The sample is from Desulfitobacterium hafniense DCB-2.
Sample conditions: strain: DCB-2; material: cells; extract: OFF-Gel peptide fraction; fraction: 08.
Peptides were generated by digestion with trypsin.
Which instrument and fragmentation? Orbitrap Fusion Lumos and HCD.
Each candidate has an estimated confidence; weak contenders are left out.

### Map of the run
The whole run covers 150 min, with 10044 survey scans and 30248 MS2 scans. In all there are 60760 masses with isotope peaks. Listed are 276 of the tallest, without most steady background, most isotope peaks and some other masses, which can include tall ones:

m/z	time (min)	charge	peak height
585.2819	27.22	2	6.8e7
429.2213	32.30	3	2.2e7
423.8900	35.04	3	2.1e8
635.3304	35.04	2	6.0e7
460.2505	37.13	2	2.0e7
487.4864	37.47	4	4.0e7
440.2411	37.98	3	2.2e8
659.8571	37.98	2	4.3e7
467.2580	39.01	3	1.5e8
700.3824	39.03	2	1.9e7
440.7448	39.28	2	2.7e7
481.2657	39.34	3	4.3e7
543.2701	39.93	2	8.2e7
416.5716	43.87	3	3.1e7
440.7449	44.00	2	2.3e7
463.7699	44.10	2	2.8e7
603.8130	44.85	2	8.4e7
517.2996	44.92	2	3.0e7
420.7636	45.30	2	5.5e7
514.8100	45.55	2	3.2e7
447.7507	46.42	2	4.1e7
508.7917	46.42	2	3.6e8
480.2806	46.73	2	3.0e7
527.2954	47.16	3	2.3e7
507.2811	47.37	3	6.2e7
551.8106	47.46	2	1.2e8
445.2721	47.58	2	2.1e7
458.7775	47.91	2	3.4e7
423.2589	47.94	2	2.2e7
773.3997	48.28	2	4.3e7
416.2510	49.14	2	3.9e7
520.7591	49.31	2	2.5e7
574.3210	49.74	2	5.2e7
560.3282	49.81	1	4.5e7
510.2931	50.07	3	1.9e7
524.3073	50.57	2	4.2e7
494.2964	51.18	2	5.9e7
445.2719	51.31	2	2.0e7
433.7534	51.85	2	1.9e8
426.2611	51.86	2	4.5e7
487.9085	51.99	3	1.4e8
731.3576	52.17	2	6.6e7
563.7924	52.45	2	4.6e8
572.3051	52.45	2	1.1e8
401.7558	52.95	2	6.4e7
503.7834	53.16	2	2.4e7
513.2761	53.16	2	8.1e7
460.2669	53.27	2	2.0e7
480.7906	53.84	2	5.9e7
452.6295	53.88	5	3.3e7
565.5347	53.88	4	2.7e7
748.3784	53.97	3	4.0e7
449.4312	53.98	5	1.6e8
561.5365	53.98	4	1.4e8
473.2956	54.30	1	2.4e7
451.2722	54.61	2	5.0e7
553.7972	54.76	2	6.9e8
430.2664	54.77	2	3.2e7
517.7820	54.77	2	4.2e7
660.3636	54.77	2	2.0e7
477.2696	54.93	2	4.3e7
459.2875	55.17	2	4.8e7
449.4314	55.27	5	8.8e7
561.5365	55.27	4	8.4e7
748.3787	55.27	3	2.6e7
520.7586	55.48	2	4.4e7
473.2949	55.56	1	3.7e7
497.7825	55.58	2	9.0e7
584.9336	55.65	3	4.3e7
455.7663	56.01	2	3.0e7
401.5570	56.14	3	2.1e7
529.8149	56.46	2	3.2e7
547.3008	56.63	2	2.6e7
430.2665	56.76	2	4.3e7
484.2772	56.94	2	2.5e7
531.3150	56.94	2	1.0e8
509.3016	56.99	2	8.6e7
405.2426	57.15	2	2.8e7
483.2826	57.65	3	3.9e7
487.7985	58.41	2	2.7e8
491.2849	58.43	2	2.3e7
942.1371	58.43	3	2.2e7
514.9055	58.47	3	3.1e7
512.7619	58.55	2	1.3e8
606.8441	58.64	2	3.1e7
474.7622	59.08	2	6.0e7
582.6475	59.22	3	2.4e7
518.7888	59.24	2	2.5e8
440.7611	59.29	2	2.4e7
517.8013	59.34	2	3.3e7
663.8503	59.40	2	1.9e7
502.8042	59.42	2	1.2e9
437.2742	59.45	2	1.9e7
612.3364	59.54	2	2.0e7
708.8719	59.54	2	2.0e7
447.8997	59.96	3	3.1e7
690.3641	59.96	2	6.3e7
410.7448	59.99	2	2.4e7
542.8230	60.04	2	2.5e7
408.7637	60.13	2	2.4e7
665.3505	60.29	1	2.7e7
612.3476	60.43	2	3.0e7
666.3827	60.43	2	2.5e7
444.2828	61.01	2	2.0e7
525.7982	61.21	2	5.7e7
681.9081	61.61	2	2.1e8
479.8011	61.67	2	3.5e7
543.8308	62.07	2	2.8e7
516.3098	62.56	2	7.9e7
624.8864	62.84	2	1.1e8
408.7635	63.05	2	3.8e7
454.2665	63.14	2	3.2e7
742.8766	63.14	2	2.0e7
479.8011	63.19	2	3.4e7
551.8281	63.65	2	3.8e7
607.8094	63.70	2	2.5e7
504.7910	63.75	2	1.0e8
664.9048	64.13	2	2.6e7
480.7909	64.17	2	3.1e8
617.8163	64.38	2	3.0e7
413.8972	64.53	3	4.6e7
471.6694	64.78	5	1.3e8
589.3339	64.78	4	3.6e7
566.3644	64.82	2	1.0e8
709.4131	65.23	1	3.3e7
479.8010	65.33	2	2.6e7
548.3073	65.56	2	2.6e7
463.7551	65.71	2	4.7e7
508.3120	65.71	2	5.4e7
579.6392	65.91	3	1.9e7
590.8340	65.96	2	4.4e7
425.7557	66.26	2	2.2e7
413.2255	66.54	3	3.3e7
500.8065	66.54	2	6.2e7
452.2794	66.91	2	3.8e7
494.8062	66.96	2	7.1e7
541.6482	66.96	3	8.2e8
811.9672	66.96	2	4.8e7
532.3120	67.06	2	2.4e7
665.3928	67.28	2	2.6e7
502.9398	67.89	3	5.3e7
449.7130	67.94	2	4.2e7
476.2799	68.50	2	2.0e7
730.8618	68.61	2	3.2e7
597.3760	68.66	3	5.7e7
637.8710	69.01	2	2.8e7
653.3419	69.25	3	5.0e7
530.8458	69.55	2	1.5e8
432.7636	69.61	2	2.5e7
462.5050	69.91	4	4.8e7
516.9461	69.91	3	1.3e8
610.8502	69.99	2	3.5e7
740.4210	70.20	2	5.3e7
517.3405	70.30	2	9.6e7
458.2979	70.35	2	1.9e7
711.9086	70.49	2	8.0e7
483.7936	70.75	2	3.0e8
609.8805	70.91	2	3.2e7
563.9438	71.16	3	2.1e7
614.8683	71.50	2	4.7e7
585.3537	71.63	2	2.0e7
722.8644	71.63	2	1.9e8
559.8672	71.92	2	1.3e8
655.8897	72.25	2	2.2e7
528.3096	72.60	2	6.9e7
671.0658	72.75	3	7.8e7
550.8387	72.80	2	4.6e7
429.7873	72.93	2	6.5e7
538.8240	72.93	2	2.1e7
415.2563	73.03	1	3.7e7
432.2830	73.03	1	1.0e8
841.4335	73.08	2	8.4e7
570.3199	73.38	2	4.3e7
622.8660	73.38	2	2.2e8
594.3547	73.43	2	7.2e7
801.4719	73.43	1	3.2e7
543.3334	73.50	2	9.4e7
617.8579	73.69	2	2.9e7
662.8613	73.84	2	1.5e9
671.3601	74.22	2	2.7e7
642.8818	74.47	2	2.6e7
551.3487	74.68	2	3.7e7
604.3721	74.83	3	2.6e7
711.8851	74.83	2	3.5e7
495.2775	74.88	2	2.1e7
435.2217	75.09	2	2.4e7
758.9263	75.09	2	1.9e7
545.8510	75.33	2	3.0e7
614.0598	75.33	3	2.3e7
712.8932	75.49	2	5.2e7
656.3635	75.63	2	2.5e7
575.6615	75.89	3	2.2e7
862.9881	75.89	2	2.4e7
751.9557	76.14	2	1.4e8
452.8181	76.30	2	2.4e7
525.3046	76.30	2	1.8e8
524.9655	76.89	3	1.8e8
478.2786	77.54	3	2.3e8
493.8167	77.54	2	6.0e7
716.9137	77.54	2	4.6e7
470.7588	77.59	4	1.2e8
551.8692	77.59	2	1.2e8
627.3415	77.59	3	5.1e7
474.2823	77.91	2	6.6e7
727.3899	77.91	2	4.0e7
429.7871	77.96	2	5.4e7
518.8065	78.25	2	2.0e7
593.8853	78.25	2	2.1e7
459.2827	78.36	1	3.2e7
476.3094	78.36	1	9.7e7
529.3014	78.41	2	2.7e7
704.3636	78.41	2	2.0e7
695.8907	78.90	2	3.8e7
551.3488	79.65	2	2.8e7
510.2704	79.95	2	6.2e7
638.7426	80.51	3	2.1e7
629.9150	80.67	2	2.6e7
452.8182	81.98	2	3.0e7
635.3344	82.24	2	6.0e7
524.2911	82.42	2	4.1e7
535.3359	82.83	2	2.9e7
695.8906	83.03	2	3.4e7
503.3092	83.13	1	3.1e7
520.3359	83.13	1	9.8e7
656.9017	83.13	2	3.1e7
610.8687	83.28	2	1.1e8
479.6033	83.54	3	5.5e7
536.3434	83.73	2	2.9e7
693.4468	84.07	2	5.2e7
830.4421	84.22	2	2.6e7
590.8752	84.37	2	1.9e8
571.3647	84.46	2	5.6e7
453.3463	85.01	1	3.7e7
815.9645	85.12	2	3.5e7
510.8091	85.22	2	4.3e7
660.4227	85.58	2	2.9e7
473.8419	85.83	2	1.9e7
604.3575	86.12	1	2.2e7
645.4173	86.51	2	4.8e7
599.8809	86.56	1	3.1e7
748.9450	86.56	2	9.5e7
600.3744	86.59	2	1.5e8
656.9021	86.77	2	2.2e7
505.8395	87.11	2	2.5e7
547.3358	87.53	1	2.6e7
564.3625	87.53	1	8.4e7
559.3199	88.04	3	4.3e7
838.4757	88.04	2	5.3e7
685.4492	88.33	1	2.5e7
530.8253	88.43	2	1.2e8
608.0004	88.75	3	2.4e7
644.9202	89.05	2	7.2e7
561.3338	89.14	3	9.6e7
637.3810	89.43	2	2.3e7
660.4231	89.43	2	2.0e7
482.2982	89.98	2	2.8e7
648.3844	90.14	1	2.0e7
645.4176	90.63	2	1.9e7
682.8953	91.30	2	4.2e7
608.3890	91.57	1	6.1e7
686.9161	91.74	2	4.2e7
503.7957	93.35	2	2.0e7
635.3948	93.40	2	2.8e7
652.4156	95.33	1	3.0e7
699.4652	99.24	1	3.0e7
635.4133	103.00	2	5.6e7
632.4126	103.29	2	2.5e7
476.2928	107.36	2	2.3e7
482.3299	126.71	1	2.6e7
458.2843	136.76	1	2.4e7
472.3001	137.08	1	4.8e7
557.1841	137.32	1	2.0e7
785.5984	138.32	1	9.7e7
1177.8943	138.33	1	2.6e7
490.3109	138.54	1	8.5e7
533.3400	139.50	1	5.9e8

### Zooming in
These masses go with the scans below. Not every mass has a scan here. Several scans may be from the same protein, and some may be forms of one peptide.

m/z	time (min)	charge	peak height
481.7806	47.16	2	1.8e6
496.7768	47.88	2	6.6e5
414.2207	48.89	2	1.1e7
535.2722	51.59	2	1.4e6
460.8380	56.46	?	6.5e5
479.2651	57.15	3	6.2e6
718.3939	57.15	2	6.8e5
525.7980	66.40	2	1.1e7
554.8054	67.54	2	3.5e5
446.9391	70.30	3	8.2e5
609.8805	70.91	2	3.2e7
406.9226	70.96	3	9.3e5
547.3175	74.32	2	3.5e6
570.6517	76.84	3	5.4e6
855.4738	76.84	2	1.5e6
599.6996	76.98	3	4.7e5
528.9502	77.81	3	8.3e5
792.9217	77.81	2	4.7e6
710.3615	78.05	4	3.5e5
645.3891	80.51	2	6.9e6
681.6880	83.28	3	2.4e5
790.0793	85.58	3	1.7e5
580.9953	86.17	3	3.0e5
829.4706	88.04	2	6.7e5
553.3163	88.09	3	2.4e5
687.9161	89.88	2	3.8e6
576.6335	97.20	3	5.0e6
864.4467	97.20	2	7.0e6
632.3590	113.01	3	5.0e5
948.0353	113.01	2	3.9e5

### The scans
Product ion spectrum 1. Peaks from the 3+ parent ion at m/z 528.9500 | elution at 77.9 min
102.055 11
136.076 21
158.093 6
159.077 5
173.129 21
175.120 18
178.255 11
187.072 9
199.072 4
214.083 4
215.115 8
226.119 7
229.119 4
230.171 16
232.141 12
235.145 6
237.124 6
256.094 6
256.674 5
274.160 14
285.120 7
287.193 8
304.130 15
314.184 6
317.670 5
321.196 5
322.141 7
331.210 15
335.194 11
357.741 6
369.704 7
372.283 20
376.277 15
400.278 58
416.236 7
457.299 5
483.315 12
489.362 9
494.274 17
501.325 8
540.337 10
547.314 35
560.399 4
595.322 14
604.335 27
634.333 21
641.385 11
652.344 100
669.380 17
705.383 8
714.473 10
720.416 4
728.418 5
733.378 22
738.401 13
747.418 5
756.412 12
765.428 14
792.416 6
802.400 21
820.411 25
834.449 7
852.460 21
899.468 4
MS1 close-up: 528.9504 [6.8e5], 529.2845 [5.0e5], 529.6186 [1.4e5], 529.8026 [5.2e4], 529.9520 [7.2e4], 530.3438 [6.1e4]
Ions assigned:
175.120 y1
232.141 y2
331.210 y3
494.274 y4
595.322 y5
652.344 y6
765.428 y7
852.460 y8
287.193 b1
400.278 b2
547.314 b3
604.335 b4
733.378 b5
820.411 b6
158.093 y1-NH3
215.115 y2-NH3
314.184 y3-NH3
634.333 y6-H2O
317.670 y6-H2O²⁺
747.418 y7-H2O
834.449 y8-H2O
483.315 b3-CH4SO
540.337 b4-CH4SO
669.380 b5-CH4SO
756.412 b6-CH4SO
802.400 b6-H2O
372.283 a2
705.383 a5
792.416 a6
159.077 int GT
187.072 int GE
304.130 int GTY-H2O
322.141 int GTY
102.055 immonium E
136.076 immonium Y
230.171 tag ion
Candidate sequences: {"[TMT6plex]-GIM[Oxidation]GESIGTYVGR": 0.99}

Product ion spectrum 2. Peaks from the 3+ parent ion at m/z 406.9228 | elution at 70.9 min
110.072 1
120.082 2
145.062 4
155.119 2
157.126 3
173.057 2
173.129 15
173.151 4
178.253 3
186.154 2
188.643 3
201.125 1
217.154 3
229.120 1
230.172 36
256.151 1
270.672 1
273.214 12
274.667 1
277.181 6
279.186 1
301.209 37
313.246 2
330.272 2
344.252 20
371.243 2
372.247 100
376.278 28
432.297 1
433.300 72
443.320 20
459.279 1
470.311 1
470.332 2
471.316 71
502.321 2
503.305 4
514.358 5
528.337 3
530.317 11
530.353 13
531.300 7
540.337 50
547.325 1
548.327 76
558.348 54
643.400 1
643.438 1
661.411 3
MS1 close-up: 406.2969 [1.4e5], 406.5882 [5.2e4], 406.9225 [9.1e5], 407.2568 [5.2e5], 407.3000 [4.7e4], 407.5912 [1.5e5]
Ions assigned:
376.278 y1
188.643 y1²⁺
433.300 y2
217.154 y2²⁺
548.327 y3
274.667 y3²⁺
661.411 y4
301.209 b1
372.247 b2
471.316 b3
558.348 b4
530.317 y3-H2O
531.300 y3-NH3
643.400 y4-H2O
540.337 b4-H2O
273.214 a1
344.252 a2
443.320 a3
530.353 a4
145.062 int N[Deamidated]G-CO
173.057 int N[Deamidated]G
173.129 int SL-CO
201.125 int SL
229.120 int LN[Deamidated]
230.172 tag ion
Candidate sequences: {"[TMT6plex]-AAVSLN[Deamidated]GK[TMT6plex]": 0.99}

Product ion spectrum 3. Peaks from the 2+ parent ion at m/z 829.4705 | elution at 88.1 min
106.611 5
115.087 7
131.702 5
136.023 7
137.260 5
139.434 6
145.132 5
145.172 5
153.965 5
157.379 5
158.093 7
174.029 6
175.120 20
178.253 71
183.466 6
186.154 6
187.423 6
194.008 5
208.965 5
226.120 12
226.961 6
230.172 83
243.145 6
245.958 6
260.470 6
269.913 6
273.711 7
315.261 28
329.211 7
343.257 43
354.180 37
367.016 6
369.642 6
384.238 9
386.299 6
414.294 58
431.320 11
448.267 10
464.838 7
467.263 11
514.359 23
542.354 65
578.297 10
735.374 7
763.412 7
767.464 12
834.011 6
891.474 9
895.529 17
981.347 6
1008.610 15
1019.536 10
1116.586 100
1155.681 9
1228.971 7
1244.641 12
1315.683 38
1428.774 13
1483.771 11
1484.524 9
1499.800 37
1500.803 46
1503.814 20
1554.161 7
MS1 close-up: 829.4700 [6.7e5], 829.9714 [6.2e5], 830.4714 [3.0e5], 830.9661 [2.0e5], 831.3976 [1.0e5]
Ions assigned:
175.120 y1
763.412 y6
891.474 y7
1019.536 y8
1116.586 y9
1244.641 y10
1315.683 y11
343.257 b1
414.294 b2
542.354 b3
767.464 b5
895.529 b6
1008.610 b7
1155.681 b8
158.093 y1-NH3
315.261 a1
386.299 a2
514.359 a3
226.120 int QP
354.180 int QPQ
467.263 int PQQL
230.172 tag ion
Candidate sequences: {"[TMT6plex]-LAQPQQLFAQER": 0.99}

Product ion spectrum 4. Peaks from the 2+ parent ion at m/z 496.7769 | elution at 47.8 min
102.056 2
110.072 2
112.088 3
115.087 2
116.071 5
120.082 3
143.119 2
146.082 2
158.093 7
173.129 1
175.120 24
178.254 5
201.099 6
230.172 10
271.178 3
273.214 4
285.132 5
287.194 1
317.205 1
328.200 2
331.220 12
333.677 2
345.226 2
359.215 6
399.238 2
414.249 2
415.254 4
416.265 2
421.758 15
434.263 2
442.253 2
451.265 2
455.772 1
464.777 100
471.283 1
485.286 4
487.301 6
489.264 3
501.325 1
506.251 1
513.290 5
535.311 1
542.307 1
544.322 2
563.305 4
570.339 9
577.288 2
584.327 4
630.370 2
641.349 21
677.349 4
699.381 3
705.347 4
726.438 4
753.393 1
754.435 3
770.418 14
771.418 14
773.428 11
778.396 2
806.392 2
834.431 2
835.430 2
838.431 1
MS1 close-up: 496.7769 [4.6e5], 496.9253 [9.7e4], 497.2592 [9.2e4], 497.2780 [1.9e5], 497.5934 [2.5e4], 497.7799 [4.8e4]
Ions assigned:
175.120 y1
345.226 y3
416.265 y4
487.301 y5
359.215 b1
506.251 b2
577.288 b3
705.347 b5
158.093 y1-NH3
271.178 y2-NH3
328.200 y3-NH3
399.238 y4-NH3
570.339 y6-CH4SO
442.253 b2-CH4SO
513.290 b3-CH4SO
584.327 b4-CH4SO
641.349 b5-CH4SO
754.435 b6-CH4SO
331.220 a1
677.349 a5
464.777 precursor-CH4SO²⁺
102.056 immonium E
112.088 immonium R-NH3
230.172 tag ion
Candidate sequences: {"[TMT6plex]-EM[Oxidation]AAGIR": 0.99}

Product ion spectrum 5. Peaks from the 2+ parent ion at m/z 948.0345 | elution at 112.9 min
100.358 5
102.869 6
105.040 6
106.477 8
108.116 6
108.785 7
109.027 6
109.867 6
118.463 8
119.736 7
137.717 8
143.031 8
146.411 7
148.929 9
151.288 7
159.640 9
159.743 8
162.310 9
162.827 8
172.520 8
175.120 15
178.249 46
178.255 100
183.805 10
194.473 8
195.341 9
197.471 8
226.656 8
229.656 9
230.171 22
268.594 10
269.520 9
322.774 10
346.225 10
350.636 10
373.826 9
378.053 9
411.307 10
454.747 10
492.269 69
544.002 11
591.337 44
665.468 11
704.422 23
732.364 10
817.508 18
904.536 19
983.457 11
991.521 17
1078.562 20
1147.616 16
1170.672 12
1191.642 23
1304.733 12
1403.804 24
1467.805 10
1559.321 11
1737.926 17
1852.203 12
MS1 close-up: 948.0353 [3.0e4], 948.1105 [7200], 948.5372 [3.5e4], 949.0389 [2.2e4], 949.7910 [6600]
Ions assigned:
175.120 y1
991.521 y9
1078.562 y10
1191.642 y11
1304.733 y12
1403.804 y13
492.269 b2
591.337 b3
704.422 b4
817.508 b5
904.536 b6
230.171 tag ion
Candidate sequences: {"[TMT6plex]-FDVLLSPTTPTTAFR": 0.90}

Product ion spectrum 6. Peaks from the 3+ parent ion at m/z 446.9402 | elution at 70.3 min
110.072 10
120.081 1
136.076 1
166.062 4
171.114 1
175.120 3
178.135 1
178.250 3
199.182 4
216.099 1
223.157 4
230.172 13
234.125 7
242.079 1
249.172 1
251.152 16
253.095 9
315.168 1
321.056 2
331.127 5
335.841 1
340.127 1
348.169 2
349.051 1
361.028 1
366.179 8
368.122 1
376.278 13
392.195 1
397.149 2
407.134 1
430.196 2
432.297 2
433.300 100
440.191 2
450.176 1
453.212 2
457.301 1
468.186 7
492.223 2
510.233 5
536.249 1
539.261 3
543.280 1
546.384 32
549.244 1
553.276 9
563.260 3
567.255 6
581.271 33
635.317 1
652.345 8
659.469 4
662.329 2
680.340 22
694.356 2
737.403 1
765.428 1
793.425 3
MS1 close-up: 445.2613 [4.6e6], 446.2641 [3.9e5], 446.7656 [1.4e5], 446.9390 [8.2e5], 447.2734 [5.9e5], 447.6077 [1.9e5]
Ions assigned:
376.278 y1
433.300 y2
546.384 y3
659.469 y4
251.152 b2
366.179 b3
453.212 b4
510.233 b5
581.271 b6
680.340 b7
793.425 b8
348.169 b3-H2O
492.223 b5-H2O
563.260 b6-H2O
662.329 b7-H2O
223.157 a2
553.276 a6
652.345 a7
765.428 a8
171.114 int AV
216.099 int SGA
253.095 int HD
315.168 int SGAV
331.127 int DSGA
340.127 int HDS
397.149 int HDSG
110.072 immonium H
230.172 tag ion
Candidate sequences: {"LHDSGAVLLGK[TMT6plex]": 0.99}

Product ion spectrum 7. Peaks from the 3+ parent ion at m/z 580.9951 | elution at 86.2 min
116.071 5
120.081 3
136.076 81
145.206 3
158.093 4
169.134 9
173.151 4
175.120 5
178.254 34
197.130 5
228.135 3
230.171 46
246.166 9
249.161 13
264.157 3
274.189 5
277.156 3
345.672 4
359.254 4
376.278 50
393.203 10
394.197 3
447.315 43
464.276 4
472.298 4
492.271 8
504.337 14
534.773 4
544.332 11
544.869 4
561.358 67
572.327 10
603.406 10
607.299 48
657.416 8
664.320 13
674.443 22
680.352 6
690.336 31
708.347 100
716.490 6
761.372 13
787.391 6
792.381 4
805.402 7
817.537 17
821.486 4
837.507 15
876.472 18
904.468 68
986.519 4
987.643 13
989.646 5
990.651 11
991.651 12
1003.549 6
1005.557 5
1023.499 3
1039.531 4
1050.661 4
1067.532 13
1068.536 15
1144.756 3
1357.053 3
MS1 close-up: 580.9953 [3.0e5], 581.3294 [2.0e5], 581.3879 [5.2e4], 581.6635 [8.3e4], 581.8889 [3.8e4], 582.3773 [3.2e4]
Ions assigned:
376.278 y1
447.315 y2
561.358 y3
674.443 y4
837.507 y5
393.203 b1
492.271 b2
607.299 b3
708.347 b4
805.402 b5
904.468 b6
1067.532 b7
359.254 y1-NH3
544.332 y3-NH3
657.416 y4-NH3
690.336 b4-H2O
787.391 b5-H2O
464.276 a2
680.352 a4
876.472 a6
1039.531 a7
169.134 int PV-CO
197.130 int PV
228.135 int LN
249.161 int YL-CO
277.156 int YL
136.076 immonium Y
230.171 tag ion
1068.536 b7+i
Candidate sequences: {"[TMT6plex]-M[Dioxidation]VDTPVYLNAK[TMT6plex]": 0.90}

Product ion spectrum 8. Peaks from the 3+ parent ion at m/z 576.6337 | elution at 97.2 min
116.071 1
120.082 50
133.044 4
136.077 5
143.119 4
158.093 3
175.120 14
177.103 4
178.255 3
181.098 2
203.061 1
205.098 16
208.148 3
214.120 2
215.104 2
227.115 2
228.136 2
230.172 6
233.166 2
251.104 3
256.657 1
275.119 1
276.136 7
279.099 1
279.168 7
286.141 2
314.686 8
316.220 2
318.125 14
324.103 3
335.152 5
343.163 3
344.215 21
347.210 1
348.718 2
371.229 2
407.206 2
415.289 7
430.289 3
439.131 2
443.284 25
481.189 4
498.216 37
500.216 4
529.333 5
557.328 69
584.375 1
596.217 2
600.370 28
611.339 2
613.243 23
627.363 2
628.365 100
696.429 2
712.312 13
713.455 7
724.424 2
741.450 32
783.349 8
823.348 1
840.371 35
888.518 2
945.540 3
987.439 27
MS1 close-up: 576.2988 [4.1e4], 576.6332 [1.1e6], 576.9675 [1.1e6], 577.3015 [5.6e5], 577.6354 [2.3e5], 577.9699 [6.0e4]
Ions assigned:
175.120 y1
335.152 y2
498.216 y3
613.243 y4
712.312 y5
783.349 y6
840.371 y7
987.439 y8
344.215 b1
443.284 b2
557.328 b3
628.365 b4
741.450 b5
888.518 b6
945.540 b7
158.093 y1-NH3
318.125 y2-NH3
481.189 y3-NH3
596.217 y4-NH3
823.348 y7-NH3
611.339 b4-NH3
724.424 b5-NH3
316.220 a1
415.289 a2
529.333 a3
600.370 a4
713.455 a5
177.103 int FG-CO
205.098 int FG
214.120 int VN
215.104 int VD
228.136 int GAV
251.104 int DY-CO
276.136 int FGA
279.099 int DY
286.141 int AVD
324.103 int YC[Carbamidomethyl]
343.163 int GAVD
439.131 int DYC[Carbamidomethyl]
120.082 immonium F
133.044 immonium C(cam)
136.077 immonium Y
230.172 tag ion
Candidate sequences: {"[TMT6plex]-NVNAIFGAVDYC[Carbamidomethyl]R": 0.99}

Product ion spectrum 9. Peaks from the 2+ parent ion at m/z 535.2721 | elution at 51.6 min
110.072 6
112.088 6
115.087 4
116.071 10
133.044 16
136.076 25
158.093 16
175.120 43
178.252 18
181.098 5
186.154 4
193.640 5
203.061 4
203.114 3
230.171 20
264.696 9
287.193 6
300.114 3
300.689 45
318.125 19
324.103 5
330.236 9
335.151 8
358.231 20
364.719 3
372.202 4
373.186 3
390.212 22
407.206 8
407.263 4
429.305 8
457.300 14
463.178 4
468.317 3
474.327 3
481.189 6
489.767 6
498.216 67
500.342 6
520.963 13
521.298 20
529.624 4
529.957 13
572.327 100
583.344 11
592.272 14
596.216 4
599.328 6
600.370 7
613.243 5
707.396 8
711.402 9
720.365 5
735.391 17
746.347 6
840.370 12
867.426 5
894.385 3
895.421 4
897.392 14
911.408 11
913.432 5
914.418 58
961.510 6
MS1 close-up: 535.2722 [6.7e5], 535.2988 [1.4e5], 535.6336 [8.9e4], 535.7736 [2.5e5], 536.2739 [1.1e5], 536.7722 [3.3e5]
Relative to scan 8, the neutral mass is about 658.35 Da lighter. The peaks in common include scan 8's y1, y2, y3 and y4. Shifted by that mass: that scan's b7 to 287.193 (b1 here).
Ions assigned:
175.120 y1
335.151 y2
498.216 y3
613.243 y4
287.193 b1
358.231 b2
457.300 b3
572.327 b4
735.391 b5
895.421 b6
158.093 y1-NH3
318.125 y2-NH3
481.189 y3-NH3
596.216 y4-NH3
330.236 a2
429.305 a3
707.396 a5
867.426 a6
324.103 int YC[Carbamidomethyl]
112.088 immonium R-NH3
133.044 immonium C(cam)
136.076 immonium Y
230.171 tag ion
Candidate sequences: {"[TMT6plex]-GAVDYC[Carbamidomethyl]R": 0.99}

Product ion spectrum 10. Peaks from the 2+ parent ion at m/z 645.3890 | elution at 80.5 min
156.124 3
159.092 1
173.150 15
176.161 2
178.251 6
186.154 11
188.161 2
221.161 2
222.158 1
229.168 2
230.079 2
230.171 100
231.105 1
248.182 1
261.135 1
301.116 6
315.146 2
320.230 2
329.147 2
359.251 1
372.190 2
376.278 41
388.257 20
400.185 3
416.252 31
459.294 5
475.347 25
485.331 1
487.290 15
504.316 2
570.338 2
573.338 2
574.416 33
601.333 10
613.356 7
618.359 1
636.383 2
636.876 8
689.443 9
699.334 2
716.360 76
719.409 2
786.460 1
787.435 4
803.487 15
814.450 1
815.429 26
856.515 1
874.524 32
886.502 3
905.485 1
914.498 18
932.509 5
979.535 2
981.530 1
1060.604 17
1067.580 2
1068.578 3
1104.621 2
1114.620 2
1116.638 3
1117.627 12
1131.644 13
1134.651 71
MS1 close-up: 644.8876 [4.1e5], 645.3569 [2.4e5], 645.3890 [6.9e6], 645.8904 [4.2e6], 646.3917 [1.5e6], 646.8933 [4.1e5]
Ions assigned:
376.278 y1
475.347 y2
574.416 y3
689.443 y4
803.487 y5
874.524 y6
416.252 b1
487.290 b2
601.333 b3
716.360 b4
815.429 b5
914.498 b6
359.251 y1-NH3
786.460 y5-NH3
856.515 y6-H2O
699.334 b4-NH3
388.257 a1
459.294 a2
573.338 a3
787.435 a5
886.502 a6
636.383 precursor-H2O²⁺
636.876 precursor-NH3²⁺
230.079 int ND
301.116 int AND
329.147 int NDV
400.185 int ANDV
159.092 immonium W
230.171 tag ion
Candidate sequences: {"[TMT6plex]-WANDVVK[TMT6plex]": 0.99}

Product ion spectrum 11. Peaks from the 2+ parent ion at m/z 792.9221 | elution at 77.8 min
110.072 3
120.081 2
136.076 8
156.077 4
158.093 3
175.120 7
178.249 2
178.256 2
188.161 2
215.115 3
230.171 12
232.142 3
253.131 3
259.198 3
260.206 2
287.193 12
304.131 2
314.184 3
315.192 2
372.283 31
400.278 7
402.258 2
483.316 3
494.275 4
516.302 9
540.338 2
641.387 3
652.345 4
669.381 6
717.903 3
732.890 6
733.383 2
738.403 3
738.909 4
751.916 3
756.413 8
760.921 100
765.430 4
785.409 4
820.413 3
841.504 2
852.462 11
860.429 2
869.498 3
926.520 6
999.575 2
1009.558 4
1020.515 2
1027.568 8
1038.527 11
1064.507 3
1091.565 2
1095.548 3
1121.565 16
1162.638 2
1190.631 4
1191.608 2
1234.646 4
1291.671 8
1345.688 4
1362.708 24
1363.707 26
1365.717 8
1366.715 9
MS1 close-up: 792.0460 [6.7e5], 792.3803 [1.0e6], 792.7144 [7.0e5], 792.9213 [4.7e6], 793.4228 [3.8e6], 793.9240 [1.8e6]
The same neutral mass as scan 1, in a different charge state and at about the same time. Recurring here: that scan's b5, b6, y1, y2, y4, y6, y7 and y8.
Ions assigned:
175.120 y1
232.142 y2
494.275 y4
652.345 y6
765.430 y7
852.462 y8
1038.527 y10
287.193 b1
400.278 b2
733.383 b5
820.413 b6
1091.565 b9
158.093 y1-NH3
215.115 y2-NH3
314.184 y3-NH3
1020.515 y10-H2O
1121.565 y11-CH4SO
1234.646 y12-CH4SO
483.316 b3-CH4SO
540.338 b4-CH4SO
669.381 b5-CH4SO
756.413 b6-CH4SO
869.498 b7-CH4SO
926.520 b8-CH4SO
1027.568 b9-CH4SO
1190.631 b10-CH4SO
259.198 a1
372.283 a2
760.921 precursor-CH4SO²⁺
136.076 immonium Y
230.171 tag ion
Candidate sequences: {"[TMT6plex]-GIM[Oxidation]GESIGTYVGR": 0.99}

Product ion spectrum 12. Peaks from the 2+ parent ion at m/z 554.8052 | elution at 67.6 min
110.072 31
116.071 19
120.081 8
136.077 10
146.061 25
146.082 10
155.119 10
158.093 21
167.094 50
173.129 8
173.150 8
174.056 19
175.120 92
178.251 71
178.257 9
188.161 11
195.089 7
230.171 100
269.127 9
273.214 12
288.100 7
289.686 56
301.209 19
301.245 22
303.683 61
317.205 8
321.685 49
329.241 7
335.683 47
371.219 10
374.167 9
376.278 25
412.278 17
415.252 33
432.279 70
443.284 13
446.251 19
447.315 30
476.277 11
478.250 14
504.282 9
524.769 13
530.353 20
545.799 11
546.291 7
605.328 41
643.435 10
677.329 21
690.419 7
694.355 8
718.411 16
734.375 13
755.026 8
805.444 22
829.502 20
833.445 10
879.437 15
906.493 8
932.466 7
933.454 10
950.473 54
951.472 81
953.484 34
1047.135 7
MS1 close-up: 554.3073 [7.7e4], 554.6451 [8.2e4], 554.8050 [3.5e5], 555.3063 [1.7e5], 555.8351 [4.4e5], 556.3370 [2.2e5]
Ions assigned:
175.120 y1
504.282 y4
694.355 y5
301.209 b1
415.252 b2
605.328 b3
718.411 b4
805.444 b5
158.093 y1-NH3
374.167 y3-NH3
677.329 y5-NH3
273.214 a1
690.419 a4
545.799 precursor-H2O²⁺
546.291 precursor-NH3²⁺
230.171 tag ion
Candidate sequences: {"[TMT6plex]-ANW[Trp->Kynurenin]LSER": 0.90}

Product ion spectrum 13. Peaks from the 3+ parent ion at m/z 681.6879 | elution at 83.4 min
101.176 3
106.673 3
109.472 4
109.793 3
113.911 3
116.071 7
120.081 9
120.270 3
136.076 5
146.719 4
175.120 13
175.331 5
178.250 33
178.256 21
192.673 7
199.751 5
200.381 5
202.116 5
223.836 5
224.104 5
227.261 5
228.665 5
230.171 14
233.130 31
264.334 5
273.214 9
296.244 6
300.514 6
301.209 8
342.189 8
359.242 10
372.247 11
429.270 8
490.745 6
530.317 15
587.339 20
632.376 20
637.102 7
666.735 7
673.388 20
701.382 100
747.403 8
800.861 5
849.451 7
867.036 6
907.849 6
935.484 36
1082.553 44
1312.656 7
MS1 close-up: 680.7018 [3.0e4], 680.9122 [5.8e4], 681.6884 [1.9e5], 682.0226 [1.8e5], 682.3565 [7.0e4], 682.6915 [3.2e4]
Ions assigned:
175.120 y1
359.242 y3
632.376 y6
747.403 y7
935.484 y9
1082.553 y10
301.209 b1
372.247 b2
429.270 b3
530.317 b4
587.339 b5
701.382 b6
273.214 a1
673.388 a6
120.081 immonium F
136.076 immonium Y
230.171 tag ion
Candidate sequences: {"[TMT6plex]-AAGTGNPYFSTDTTAALR": 0.99}

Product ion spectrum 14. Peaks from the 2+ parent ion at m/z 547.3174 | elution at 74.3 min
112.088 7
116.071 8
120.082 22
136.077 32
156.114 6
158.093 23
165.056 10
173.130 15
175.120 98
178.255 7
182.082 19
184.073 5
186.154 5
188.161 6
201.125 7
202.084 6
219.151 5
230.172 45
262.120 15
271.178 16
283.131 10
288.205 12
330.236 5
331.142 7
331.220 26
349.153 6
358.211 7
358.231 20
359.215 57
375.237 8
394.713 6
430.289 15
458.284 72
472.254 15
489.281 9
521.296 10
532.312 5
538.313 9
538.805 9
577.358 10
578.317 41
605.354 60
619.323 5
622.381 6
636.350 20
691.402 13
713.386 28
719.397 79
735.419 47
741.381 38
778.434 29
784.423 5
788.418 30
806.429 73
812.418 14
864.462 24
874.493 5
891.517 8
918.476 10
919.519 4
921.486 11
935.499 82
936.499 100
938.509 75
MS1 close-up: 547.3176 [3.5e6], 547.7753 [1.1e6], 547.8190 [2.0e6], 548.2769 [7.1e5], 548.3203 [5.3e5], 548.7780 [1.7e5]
Ions assigned:
175.120 y1
288.205 y2
375.237 y3
489.281 y4
636.350 y5
735.419 y6
359.215 b1
458.284 b2
605.354 b3
719.397 b4
806.429 b5
919.519 b6
158.093 y1-NH3
271.178 y2-NH3
358.211 y3-NH3
472.254 y4-NH3
619.323 y5-NH3
788.418 b5-H2O
331.220 a1
430.289 a2
577.358 a3
691.402 a4
778.434 a5
891.517 a6
538.313 precursor-H2O²⁺
538.805 precursor-NH3²⁺
173.130 int SI-CO
184.073 int NS-H2O
201.125 int SI
202.084 int NS
262.120 int FN
331.142 int FNS-H2O
349.153 int FNS
112.088 immonium R-NH3
120.082 immonium F
230.172 tag ion
Candidate sequences: {"[TMT6plex]-EVFNSIR": 0.99}

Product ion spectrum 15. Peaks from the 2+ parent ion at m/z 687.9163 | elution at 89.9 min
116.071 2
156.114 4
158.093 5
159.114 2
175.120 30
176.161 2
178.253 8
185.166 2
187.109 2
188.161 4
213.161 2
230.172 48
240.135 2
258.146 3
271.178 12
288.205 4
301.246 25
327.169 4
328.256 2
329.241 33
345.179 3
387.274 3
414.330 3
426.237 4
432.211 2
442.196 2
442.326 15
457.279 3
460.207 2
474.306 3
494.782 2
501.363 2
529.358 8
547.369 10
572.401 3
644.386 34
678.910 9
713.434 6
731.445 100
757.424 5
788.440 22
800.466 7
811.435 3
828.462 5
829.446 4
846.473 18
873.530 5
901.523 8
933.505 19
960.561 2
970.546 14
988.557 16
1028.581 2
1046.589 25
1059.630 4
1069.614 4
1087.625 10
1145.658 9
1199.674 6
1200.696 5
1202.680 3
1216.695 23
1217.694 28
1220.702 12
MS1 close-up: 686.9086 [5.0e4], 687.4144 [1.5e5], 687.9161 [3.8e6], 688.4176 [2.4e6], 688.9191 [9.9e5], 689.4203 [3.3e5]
Ions assigned:
175.120 y1
288.205 y2
387.274 y3
474.306 y4
731.445 y7
846.473 y8
933.505 y9
1046.589 y10
329.241 b1
442.326 b2
529.358 b3
644.386 b4
788.440 b6
901.523 b7
988.557 b8
1087.625 b9
158.093 y1-NH3
271.178 y2-NH3
457.279 y4-NH3
713.434 y7-H2O
828.462 y8-H2O
829.446 y8-NH3
1028.581 y10-H2O
970.546 b8-H2O
1069.614 b9-H2O
301.246 a1
414.330 a2
501.363 a3
873.530 a7
960.561 a8
1059.630 a9
678.910 precursor-H2O²⁺
159.114 int SV-CO
185.166 int VI-CO
187.109 int SV
213.161 int VI
240.135 int SGI-H2O
258.146 int SGI
345.179 int SGIS
230.172 tag ion
Candidate sequences: {"[TMT6plex]-VLSN[Deamidated]SGISVIR": 0.99}

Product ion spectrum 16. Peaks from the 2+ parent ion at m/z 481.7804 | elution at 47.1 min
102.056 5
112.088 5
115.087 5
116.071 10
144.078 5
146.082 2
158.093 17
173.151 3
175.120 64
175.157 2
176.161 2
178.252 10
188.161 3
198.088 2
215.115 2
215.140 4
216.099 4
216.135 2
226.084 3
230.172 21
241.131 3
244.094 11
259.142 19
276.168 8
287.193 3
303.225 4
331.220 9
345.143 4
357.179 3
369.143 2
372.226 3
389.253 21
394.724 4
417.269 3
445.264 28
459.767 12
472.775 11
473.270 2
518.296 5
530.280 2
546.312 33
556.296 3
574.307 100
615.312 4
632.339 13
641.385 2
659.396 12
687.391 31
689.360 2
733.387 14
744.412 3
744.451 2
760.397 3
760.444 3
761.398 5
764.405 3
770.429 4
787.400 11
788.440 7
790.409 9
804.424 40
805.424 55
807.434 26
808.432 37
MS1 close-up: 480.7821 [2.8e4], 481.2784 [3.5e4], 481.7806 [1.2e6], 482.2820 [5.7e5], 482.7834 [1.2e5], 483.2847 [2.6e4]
Ions assigned: no assignments
Candidate sequences: none found

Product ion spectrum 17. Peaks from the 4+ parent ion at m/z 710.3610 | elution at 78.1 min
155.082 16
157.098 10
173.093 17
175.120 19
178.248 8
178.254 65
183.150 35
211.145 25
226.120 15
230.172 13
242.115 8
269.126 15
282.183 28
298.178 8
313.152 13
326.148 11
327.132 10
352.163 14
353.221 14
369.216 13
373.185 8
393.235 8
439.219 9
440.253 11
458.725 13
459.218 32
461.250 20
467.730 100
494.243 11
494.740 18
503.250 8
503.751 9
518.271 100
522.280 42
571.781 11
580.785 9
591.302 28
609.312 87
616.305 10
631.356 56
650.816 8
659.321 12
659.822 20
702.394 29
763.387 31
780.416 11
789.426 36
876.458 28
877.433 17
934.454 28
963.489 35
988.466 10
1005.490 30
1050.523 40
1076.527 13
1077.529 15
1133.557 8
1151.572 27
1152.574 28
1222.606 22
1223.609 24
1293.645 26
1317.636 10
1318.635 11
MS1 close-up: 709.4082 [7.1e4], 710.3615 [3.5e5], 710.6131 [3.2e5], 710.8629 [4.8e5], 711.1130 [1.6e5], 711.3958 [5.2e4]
Ions assigned:
175.120 y1
461.250 y4
518.271 y5
631.356 y6
702.394 y7
789.426 y8
876.458 y9
963.489 y10
1050.523 y11
1151.572 y12
1222.606 y13
1293.645 y14
1223.609 y27²⁺
393.235 b1
522.280 b2
609.312 b3
763.387 b5
877.433 b6
934.454 b7
1005.490 b8
1076.527 b9
373.185 y3-NH3
1133.557 y12-H2O
591.302 b3-H2O
988.466 b8-NH3
1317.636 b12-H2O
155.082 int PG
173.093 int AT
183.150 int PI-CO
211.145 int PI
242.115 int SPG
269.126 int PGN
282.183 int PIA
298.178 int SPI
326.148 int PGNG
353.221 int PIAA
369.216 int ASPI
230.172 tag ion
1077.529 b9+i
1152.574 y12+i
1318.635 b12-H2O+i
Candidate sequences: {"[TMT6plex]-YESPGNGAATASPIAATSSSSALGANTR": 0.50, "[TMT6plex]-YESPGNGAATASPIAATSSSSAIGANTR": 0.50}

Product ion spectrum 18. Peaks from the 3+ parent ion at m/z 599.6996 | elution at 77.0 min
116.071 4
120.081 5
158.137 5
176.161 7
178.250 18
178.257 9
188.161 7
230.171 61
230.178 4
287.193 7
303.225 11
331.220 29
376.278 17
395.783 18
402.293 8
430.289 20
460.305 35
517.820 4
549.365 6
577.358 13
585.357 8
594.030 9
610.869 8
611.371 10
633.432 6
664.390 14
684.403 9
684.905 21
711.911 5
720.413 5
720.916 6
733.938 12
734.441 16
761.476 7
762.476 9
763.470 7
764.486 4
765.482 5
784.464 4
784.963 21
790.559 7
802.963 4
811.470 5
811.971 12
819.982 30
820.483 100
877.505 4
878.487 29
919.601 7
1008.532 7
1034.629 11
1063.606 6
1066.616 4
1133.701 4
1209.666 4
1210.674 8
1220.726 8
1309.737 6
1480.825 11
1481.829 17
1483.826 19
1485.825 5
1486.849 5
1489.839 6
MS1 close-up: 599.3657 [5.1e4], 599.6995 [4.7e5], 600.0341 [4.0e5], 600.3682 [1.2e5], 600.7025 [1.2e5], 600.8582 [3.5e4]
Ions assigned:
376.278 y1
790.559 y3
395.783 y3²⁺
919.601 y4
460.305 y4²⁺
1034.629 y5
517.820 y5²⁺
1133.701 y6
1220.726 y7
610.869 y7²⁺
684.403 y8²⁺
733.938 y9²⁺
331.220 b1
430.289 b2
577.358 b3
664.390 b4
878.487 b6
303.225 a1
402.293 a2
549.365 a3
120.081 immonium F
230.171 tag ion
611.371 y7²⁺+i
734.441 y9²⁺+i
Candidate sequences: {"[TMT6plex]-TVFSVDEGK[TMT6plex]K[TMT6plex]": 0.99}

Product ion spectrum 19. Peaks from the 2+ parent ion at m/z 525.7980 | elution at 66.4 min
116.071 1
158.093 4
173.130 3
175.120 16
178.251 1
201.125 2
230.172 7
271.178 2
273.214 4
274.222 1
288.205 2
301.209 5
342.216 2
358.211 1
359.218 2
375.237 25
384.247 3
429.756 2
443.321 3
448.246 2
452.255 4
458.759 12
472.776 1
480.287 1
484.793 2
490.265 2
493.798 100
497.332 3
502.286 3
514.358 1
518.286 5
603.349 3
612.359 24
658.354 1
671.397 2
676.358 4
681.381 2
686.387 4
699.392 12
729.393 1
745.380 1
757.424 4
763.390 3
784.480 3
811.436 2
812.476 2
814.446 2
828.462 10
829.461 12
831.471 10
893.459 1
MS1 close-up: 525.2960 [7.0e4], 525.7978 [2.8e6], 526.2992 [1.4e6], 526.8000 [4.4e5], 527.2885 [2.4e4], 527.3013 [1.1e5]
Ions assigned:
175.120 y1
288.205 y2
375.237 y3
490.265 y4
603.349 y5
301.209 b1
448.246 b2
676.358 b4
763.390 b5
158.093 y1-NH3
271.178 y2-NH3
358.211 y3-NH3
686.387 y6-CH4SO
384.247 b2-CH4SO
497.332 b3-CH4SO
612.359 b4-CH4SO
699.392 b5-CH4SO
745.380 b5-H2O
812.476 b6-CH4SO
273.214 a1
493.798 precursor-CH4SO²⁺
230.172 tag ion
Candidate sequences: {"[TMT6plex]-AM[Oxidation]LDSLR": 0.99}

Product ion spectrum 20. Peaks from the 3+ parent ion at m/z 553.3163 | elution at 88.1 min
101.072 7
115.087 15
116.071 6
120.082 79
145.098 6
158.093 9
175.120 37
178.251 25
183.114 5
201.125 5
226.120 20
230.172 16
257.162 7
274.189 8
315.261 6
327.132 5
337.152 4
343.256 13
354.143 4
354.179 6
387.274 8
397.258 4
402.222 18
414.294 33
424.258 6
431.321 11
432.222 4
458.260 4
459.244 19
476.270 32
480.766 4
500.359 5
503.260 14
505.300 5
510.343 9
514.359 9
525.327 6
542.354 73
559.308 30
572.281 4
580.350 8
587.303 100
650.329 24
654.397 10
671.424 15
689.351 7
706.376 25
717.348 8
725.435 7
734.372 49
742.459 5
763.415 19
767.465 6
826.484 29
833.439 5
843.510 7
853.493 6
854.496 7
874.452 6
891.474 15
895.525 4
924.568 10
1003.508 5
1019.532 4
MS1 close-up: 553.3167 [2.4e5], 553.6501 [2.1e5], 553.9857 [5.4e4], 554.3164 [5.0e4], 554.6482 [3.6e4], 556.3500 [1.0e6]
Same neutral mass as scan 3, in a different charge state and at about the same time. The peaks in common include scan 3's b2, b3, b5, b6, y1, y6, y7 and y8.
Ions assigned:
175.120 y1
432.222 y3
503.260 y4
650.329 y5
763.415 y6
891.474 y7
1019.532 y8
343.256 b1
414.294 b2
542.354 b3
767.465 b5
895.525 b6
158.093 y1-NH3
874.452 y7-NH3
525.327 b3-NH3
315.261 a1
514.359 a3
354.179 int QPQ
101.072 immonium Q
120.082 immonium F
230.172 tag ion
Candidate sequences: {"[TMT6plex]-LAQPQQLFAQER": 0.99}

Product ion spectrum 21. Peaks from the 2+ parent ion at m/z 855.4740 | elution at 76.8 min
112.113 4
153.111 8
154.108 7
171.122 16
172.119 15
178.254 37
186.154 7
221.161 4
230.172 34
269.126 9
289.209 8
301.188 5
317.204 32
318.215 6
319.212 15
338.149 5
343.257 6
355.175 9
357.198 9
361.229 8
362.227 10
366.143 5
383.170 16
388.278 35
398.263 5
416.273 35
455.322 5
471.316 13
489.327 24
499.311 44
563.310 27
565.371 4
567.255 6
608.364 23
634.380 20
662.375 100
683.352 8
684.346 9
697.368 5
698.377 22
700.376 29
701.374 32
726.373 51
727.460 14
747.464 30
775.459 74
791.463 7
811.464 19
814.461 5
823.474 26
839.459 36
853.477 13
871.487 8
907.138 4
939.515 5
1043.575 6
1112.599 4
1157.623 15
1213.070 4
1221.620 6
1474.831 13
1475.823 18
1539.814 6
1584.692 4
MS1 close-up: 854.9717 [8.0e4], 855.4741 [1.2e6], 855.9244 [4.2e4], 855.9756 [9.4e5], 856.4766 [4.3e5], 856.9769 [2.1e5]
Ions assigned:
489.327 y2
871.487 y6
697.368 y10²⁺
317.204 b1
416.273 b2
563.310 b3
726.373 b4
839.459 b5
1221.620 b9
471.316 y2-H2O
398.263 b2-H2O
499.311 b3-CH4SO
662.375 b4-CH4SO
775.459 b5-CH4SO
1043.575 b8-CH4SO
1157.623 b9-CH4SO
289.209 a1
388.278 a2
698.377 a4
811.464 a5
823.474 precursor-CH4SO²⁺
269.126 int PGN
383.170 int PGNN
230.172 tag ion
Candidate sequences: {"[TMT6plex]-SVM[Oxidation]YIPGNNP[Oxidation]K[TMT6plex]": 0.90}

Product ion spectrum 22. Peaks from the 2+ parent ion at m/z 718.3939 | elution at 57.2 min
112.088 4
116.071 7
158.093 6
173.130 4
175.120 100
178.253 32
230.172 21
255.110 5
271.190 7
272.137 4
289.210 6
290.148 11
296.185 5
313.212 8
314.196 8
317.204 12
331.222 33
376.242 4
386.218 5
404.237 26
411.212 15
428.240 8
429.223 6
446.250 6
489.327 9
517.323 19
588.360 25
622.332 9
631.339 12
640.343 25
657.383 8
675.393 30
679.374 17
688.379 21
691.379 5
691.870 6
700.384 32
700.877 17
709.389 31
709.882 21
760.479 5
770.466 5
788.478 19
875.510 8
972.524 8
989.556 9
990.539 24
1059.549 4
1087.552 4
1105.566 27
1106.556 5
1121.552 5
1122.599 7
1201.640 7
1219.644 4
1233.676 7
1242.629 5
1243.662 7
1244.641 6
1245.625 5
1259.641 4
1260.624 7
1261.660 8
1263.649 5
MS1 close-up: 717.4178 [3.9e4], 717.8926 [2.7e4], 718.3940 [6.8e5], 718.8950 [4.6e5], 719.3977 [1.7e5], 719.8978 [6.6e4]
Ions assigned:
175.120 y1
331.222 y2
446.250 y3
317.204 b1
404.237 b2
517.323 b3
588.360 b4
675.393 b5
788.478 b6
875.510 b7
990.539 b8
1105.566 b9
1261.660 b10
631.339 b10²⁺
158.093 y1-NH3
313.212 y2-H2O
314.196 y2-NH3
428.240 y3-H2O
429.223 y3-NH3
657.383 b5-H2O
770.466 b6-H2O
972.524 b8-H2O
1087.552 b9-H2O
1243.662 b10-H2O
1244.641 b10-NH3
622.332 b10-H2O²⁺
289.210 a1
376.242 a2
489.327 a3
760.479 a6
1233.676 a10
709.389 precursor-H2O²⁺
709.882 precursor-NH3²⁺
272.137 int DR
112.088 immonium R-NH3
230.172 tag ion
Candidate sequences: {"[TMT6plex]-SSIASISDDRR": 0.99}

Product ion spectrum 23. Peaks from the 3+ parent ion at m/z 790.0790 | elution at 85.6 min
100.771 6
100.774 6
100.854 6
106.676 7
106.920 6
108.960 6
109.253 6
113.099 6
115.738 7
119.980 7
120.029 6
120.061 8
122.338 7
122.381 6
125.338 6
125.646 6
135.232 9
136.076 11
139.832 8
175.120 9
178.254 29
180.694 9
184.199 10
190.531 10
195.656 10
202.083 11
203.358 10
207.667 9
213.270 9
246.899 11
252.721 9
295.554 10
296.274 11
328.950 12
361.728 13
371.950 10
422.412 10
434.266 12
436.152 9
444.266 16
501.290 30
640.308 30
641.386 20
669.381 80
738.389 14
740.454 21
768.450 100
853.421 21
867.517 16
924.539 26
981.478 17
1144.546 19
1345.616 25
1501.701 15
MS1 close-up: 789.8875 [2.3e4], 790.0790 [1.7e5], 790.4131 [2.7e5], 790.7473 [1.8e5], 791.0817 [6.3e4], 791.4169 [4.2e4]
Ions assigned:
175.120 y1
640.308 y5
853.421 y7
981.478 y8
1144.546 y9
1345.616 y11
1501.701 y13
444.266 b2
501.290 b3
669.381 b5
768.450 b6
867.517 b7
924.539 b8
641.386 a5
740.454 a6
202.083 int SN
136.076 immonium Y
Candidate sequences: {"[TMT6plex]-DVGPAVVGVSNYQNVSNTYR": 0.99}

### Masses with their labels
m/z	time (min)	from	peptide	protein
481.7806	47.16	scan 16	unknown	-
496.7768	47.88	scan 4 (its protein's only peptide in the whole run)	[TMT6plex]-EM[Oxidation]AAGIR	cinA (rests on one peptide)
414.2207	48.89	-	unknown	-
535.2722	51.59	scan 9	[TMT6plex]-GAVDYC[Carbamidomethyl]R	Citryl-CoA lyase (B8G048)
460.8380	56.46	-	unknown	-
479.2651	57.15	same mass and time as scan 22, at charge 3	[TMT6plex]-SSIASISDDRR	L-lactate permease (B8FPJ2)
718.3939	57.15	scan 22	[TMT6plex]-SSIASISDDRR	L-lactate permease (B8FPJ2)
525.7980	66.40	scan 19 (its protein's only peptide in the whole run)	[TMT6plex]-AM[Oxidation]LDSLR	Preprotein translocase, YajC subunit (B8FQV1) (rests on one peptide)
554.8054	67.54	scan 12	[TMT6plex]-ANW[Trp->Kynurenin]LSER	prfC
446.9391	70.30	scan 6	LHDSGAVLLGK[TMT6plex]	gatA
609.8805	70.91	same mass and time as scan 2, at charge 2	[TMT6plex]-AAVSLN[Deamidated]GK[TMT6plex]	Citryl-CoA lyase (B8G048)
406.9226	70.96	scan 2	[TMT6plex]-AAVSLN[Deamidated]GK[TMT6plex]	Citryl-CoA lyase (B8G048)
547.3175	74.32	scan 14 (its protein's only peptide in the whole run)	[TMT6plex]-EVFNSIR	Cell division protein FtsX (B8FYY4) (rests on one peptide)
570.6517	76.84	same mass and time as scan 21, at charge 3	[TMT6plex]-SVM[Oxidation]YIPGNNP[Oxidation]K[TMT6plex]	Citryl-CoA lyase (B8G048)
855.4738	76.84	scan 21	[TMT6plex]-SVM[Oxidation]YIPGNNP[Oxidation]K[TMT6plex]	Citryl-CoA lyase (B8G048)
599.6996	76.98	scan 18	[TMT6plex]-TVFSVDEGK[TMT6plex]K[TMT6plex]	Dinitrogenase iron-molybdenum cofactor biosynthesis protein (B8G0M1)
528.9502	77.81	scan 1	[TMT6plex]-GIM[Oxidation]GESIGTYVGR	pyrH
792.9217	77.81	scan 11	[TMT6plex]-GIM[Oxidation]GESIGTYVGR	pyrH
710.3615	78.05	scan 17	[TMT6plex]-YESPGNGAATASPIAATSSSSALGANTR (I or L uncertain)	Stage 0 sporulation protein A homolog (B8FQ38)
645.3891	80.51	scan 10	[TMT6plex]-WANDVVK[TMT6plex]	Citryl-CoA lyase (B8G048)
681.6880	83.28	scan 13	[TMT6plex]-AAGTGNPYFSTDTTAALR	pyrH
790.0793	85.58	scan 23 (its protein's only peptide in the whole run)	[TMT6plex]-DVGPAVVGVSNYQNVSNTYR	2-alkenal reductase (B8FZQ6) (rests on one peptide)
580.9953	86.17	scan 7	[TMT6plex]-M[Dioxidation]VDTPVYLNAK[TMT6plex]	Citryl-CoA lyase (B8G048)
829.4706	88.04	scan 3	[TMT6plex]-LAQPQQLFAQER	prfC
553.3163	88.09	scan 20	[TMT6plex]-LAQPQQLFAQER	prfC
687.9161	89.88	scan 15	[TMT6plex]-VLSN[Deamidated]SGISVIR	Dinitrogenase iron-molybdenum cofactor biosynthesis protein (B8G0M1)
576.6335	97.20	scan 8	[TMT6plex]-NVNAIFGAVDYC[Carbamidomethyl]R	Citryl-CoA lyase (B8G048)
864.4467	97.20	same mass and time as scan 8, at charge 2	[TMT6plex]-NVNAIFGAVDYC[Carbamidomethyl]R	Citryl-CoA lyase (B8G048)
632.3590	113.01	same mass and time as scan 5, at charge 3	[TMT6plex]-FDVLLSPTTPTTAFR	gatA
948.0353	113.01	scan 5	[TMT6plex]-FDVLLSPTTPTTAFR	gatA

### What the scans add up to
- Scans 1, 11 and 13: 2 peptides of Uridylate kinase (pyrH, Q24UF9). These scans cover residues 132-149 and 226-238 of its 240 residues.
- Scans 2, 7, 8, 9, 10 and 21: 6 peptides of Citryl-CoA lyase (Dhaf_3086, B8G048). These scans cover residues 6-16, 147-159, 243-249 and 261-279 of its 295 residues.
- Scans 3, 12 and 20: 2 peptides of Peptide chain release factor 3 (prfC, B8G1M0). These scans cover residues 341-352 and 511-517 of its 529 residues.
- Scans 5 and 6: 2 peptides of Glutamyl-tRNA(Gln) amidotransferase subunit A (gatA, B8FP46). These scans cover residues 111-121 and 396-410 of its 491 residues.
- Scans 15 and 18: 2 peptides of Dinitrogenase iron-molybdenum cofactor biosynthesis protein (Dhaf_0222, B8G0M1). These scans cover residues 23-32 and 76-86 of its 120 residues.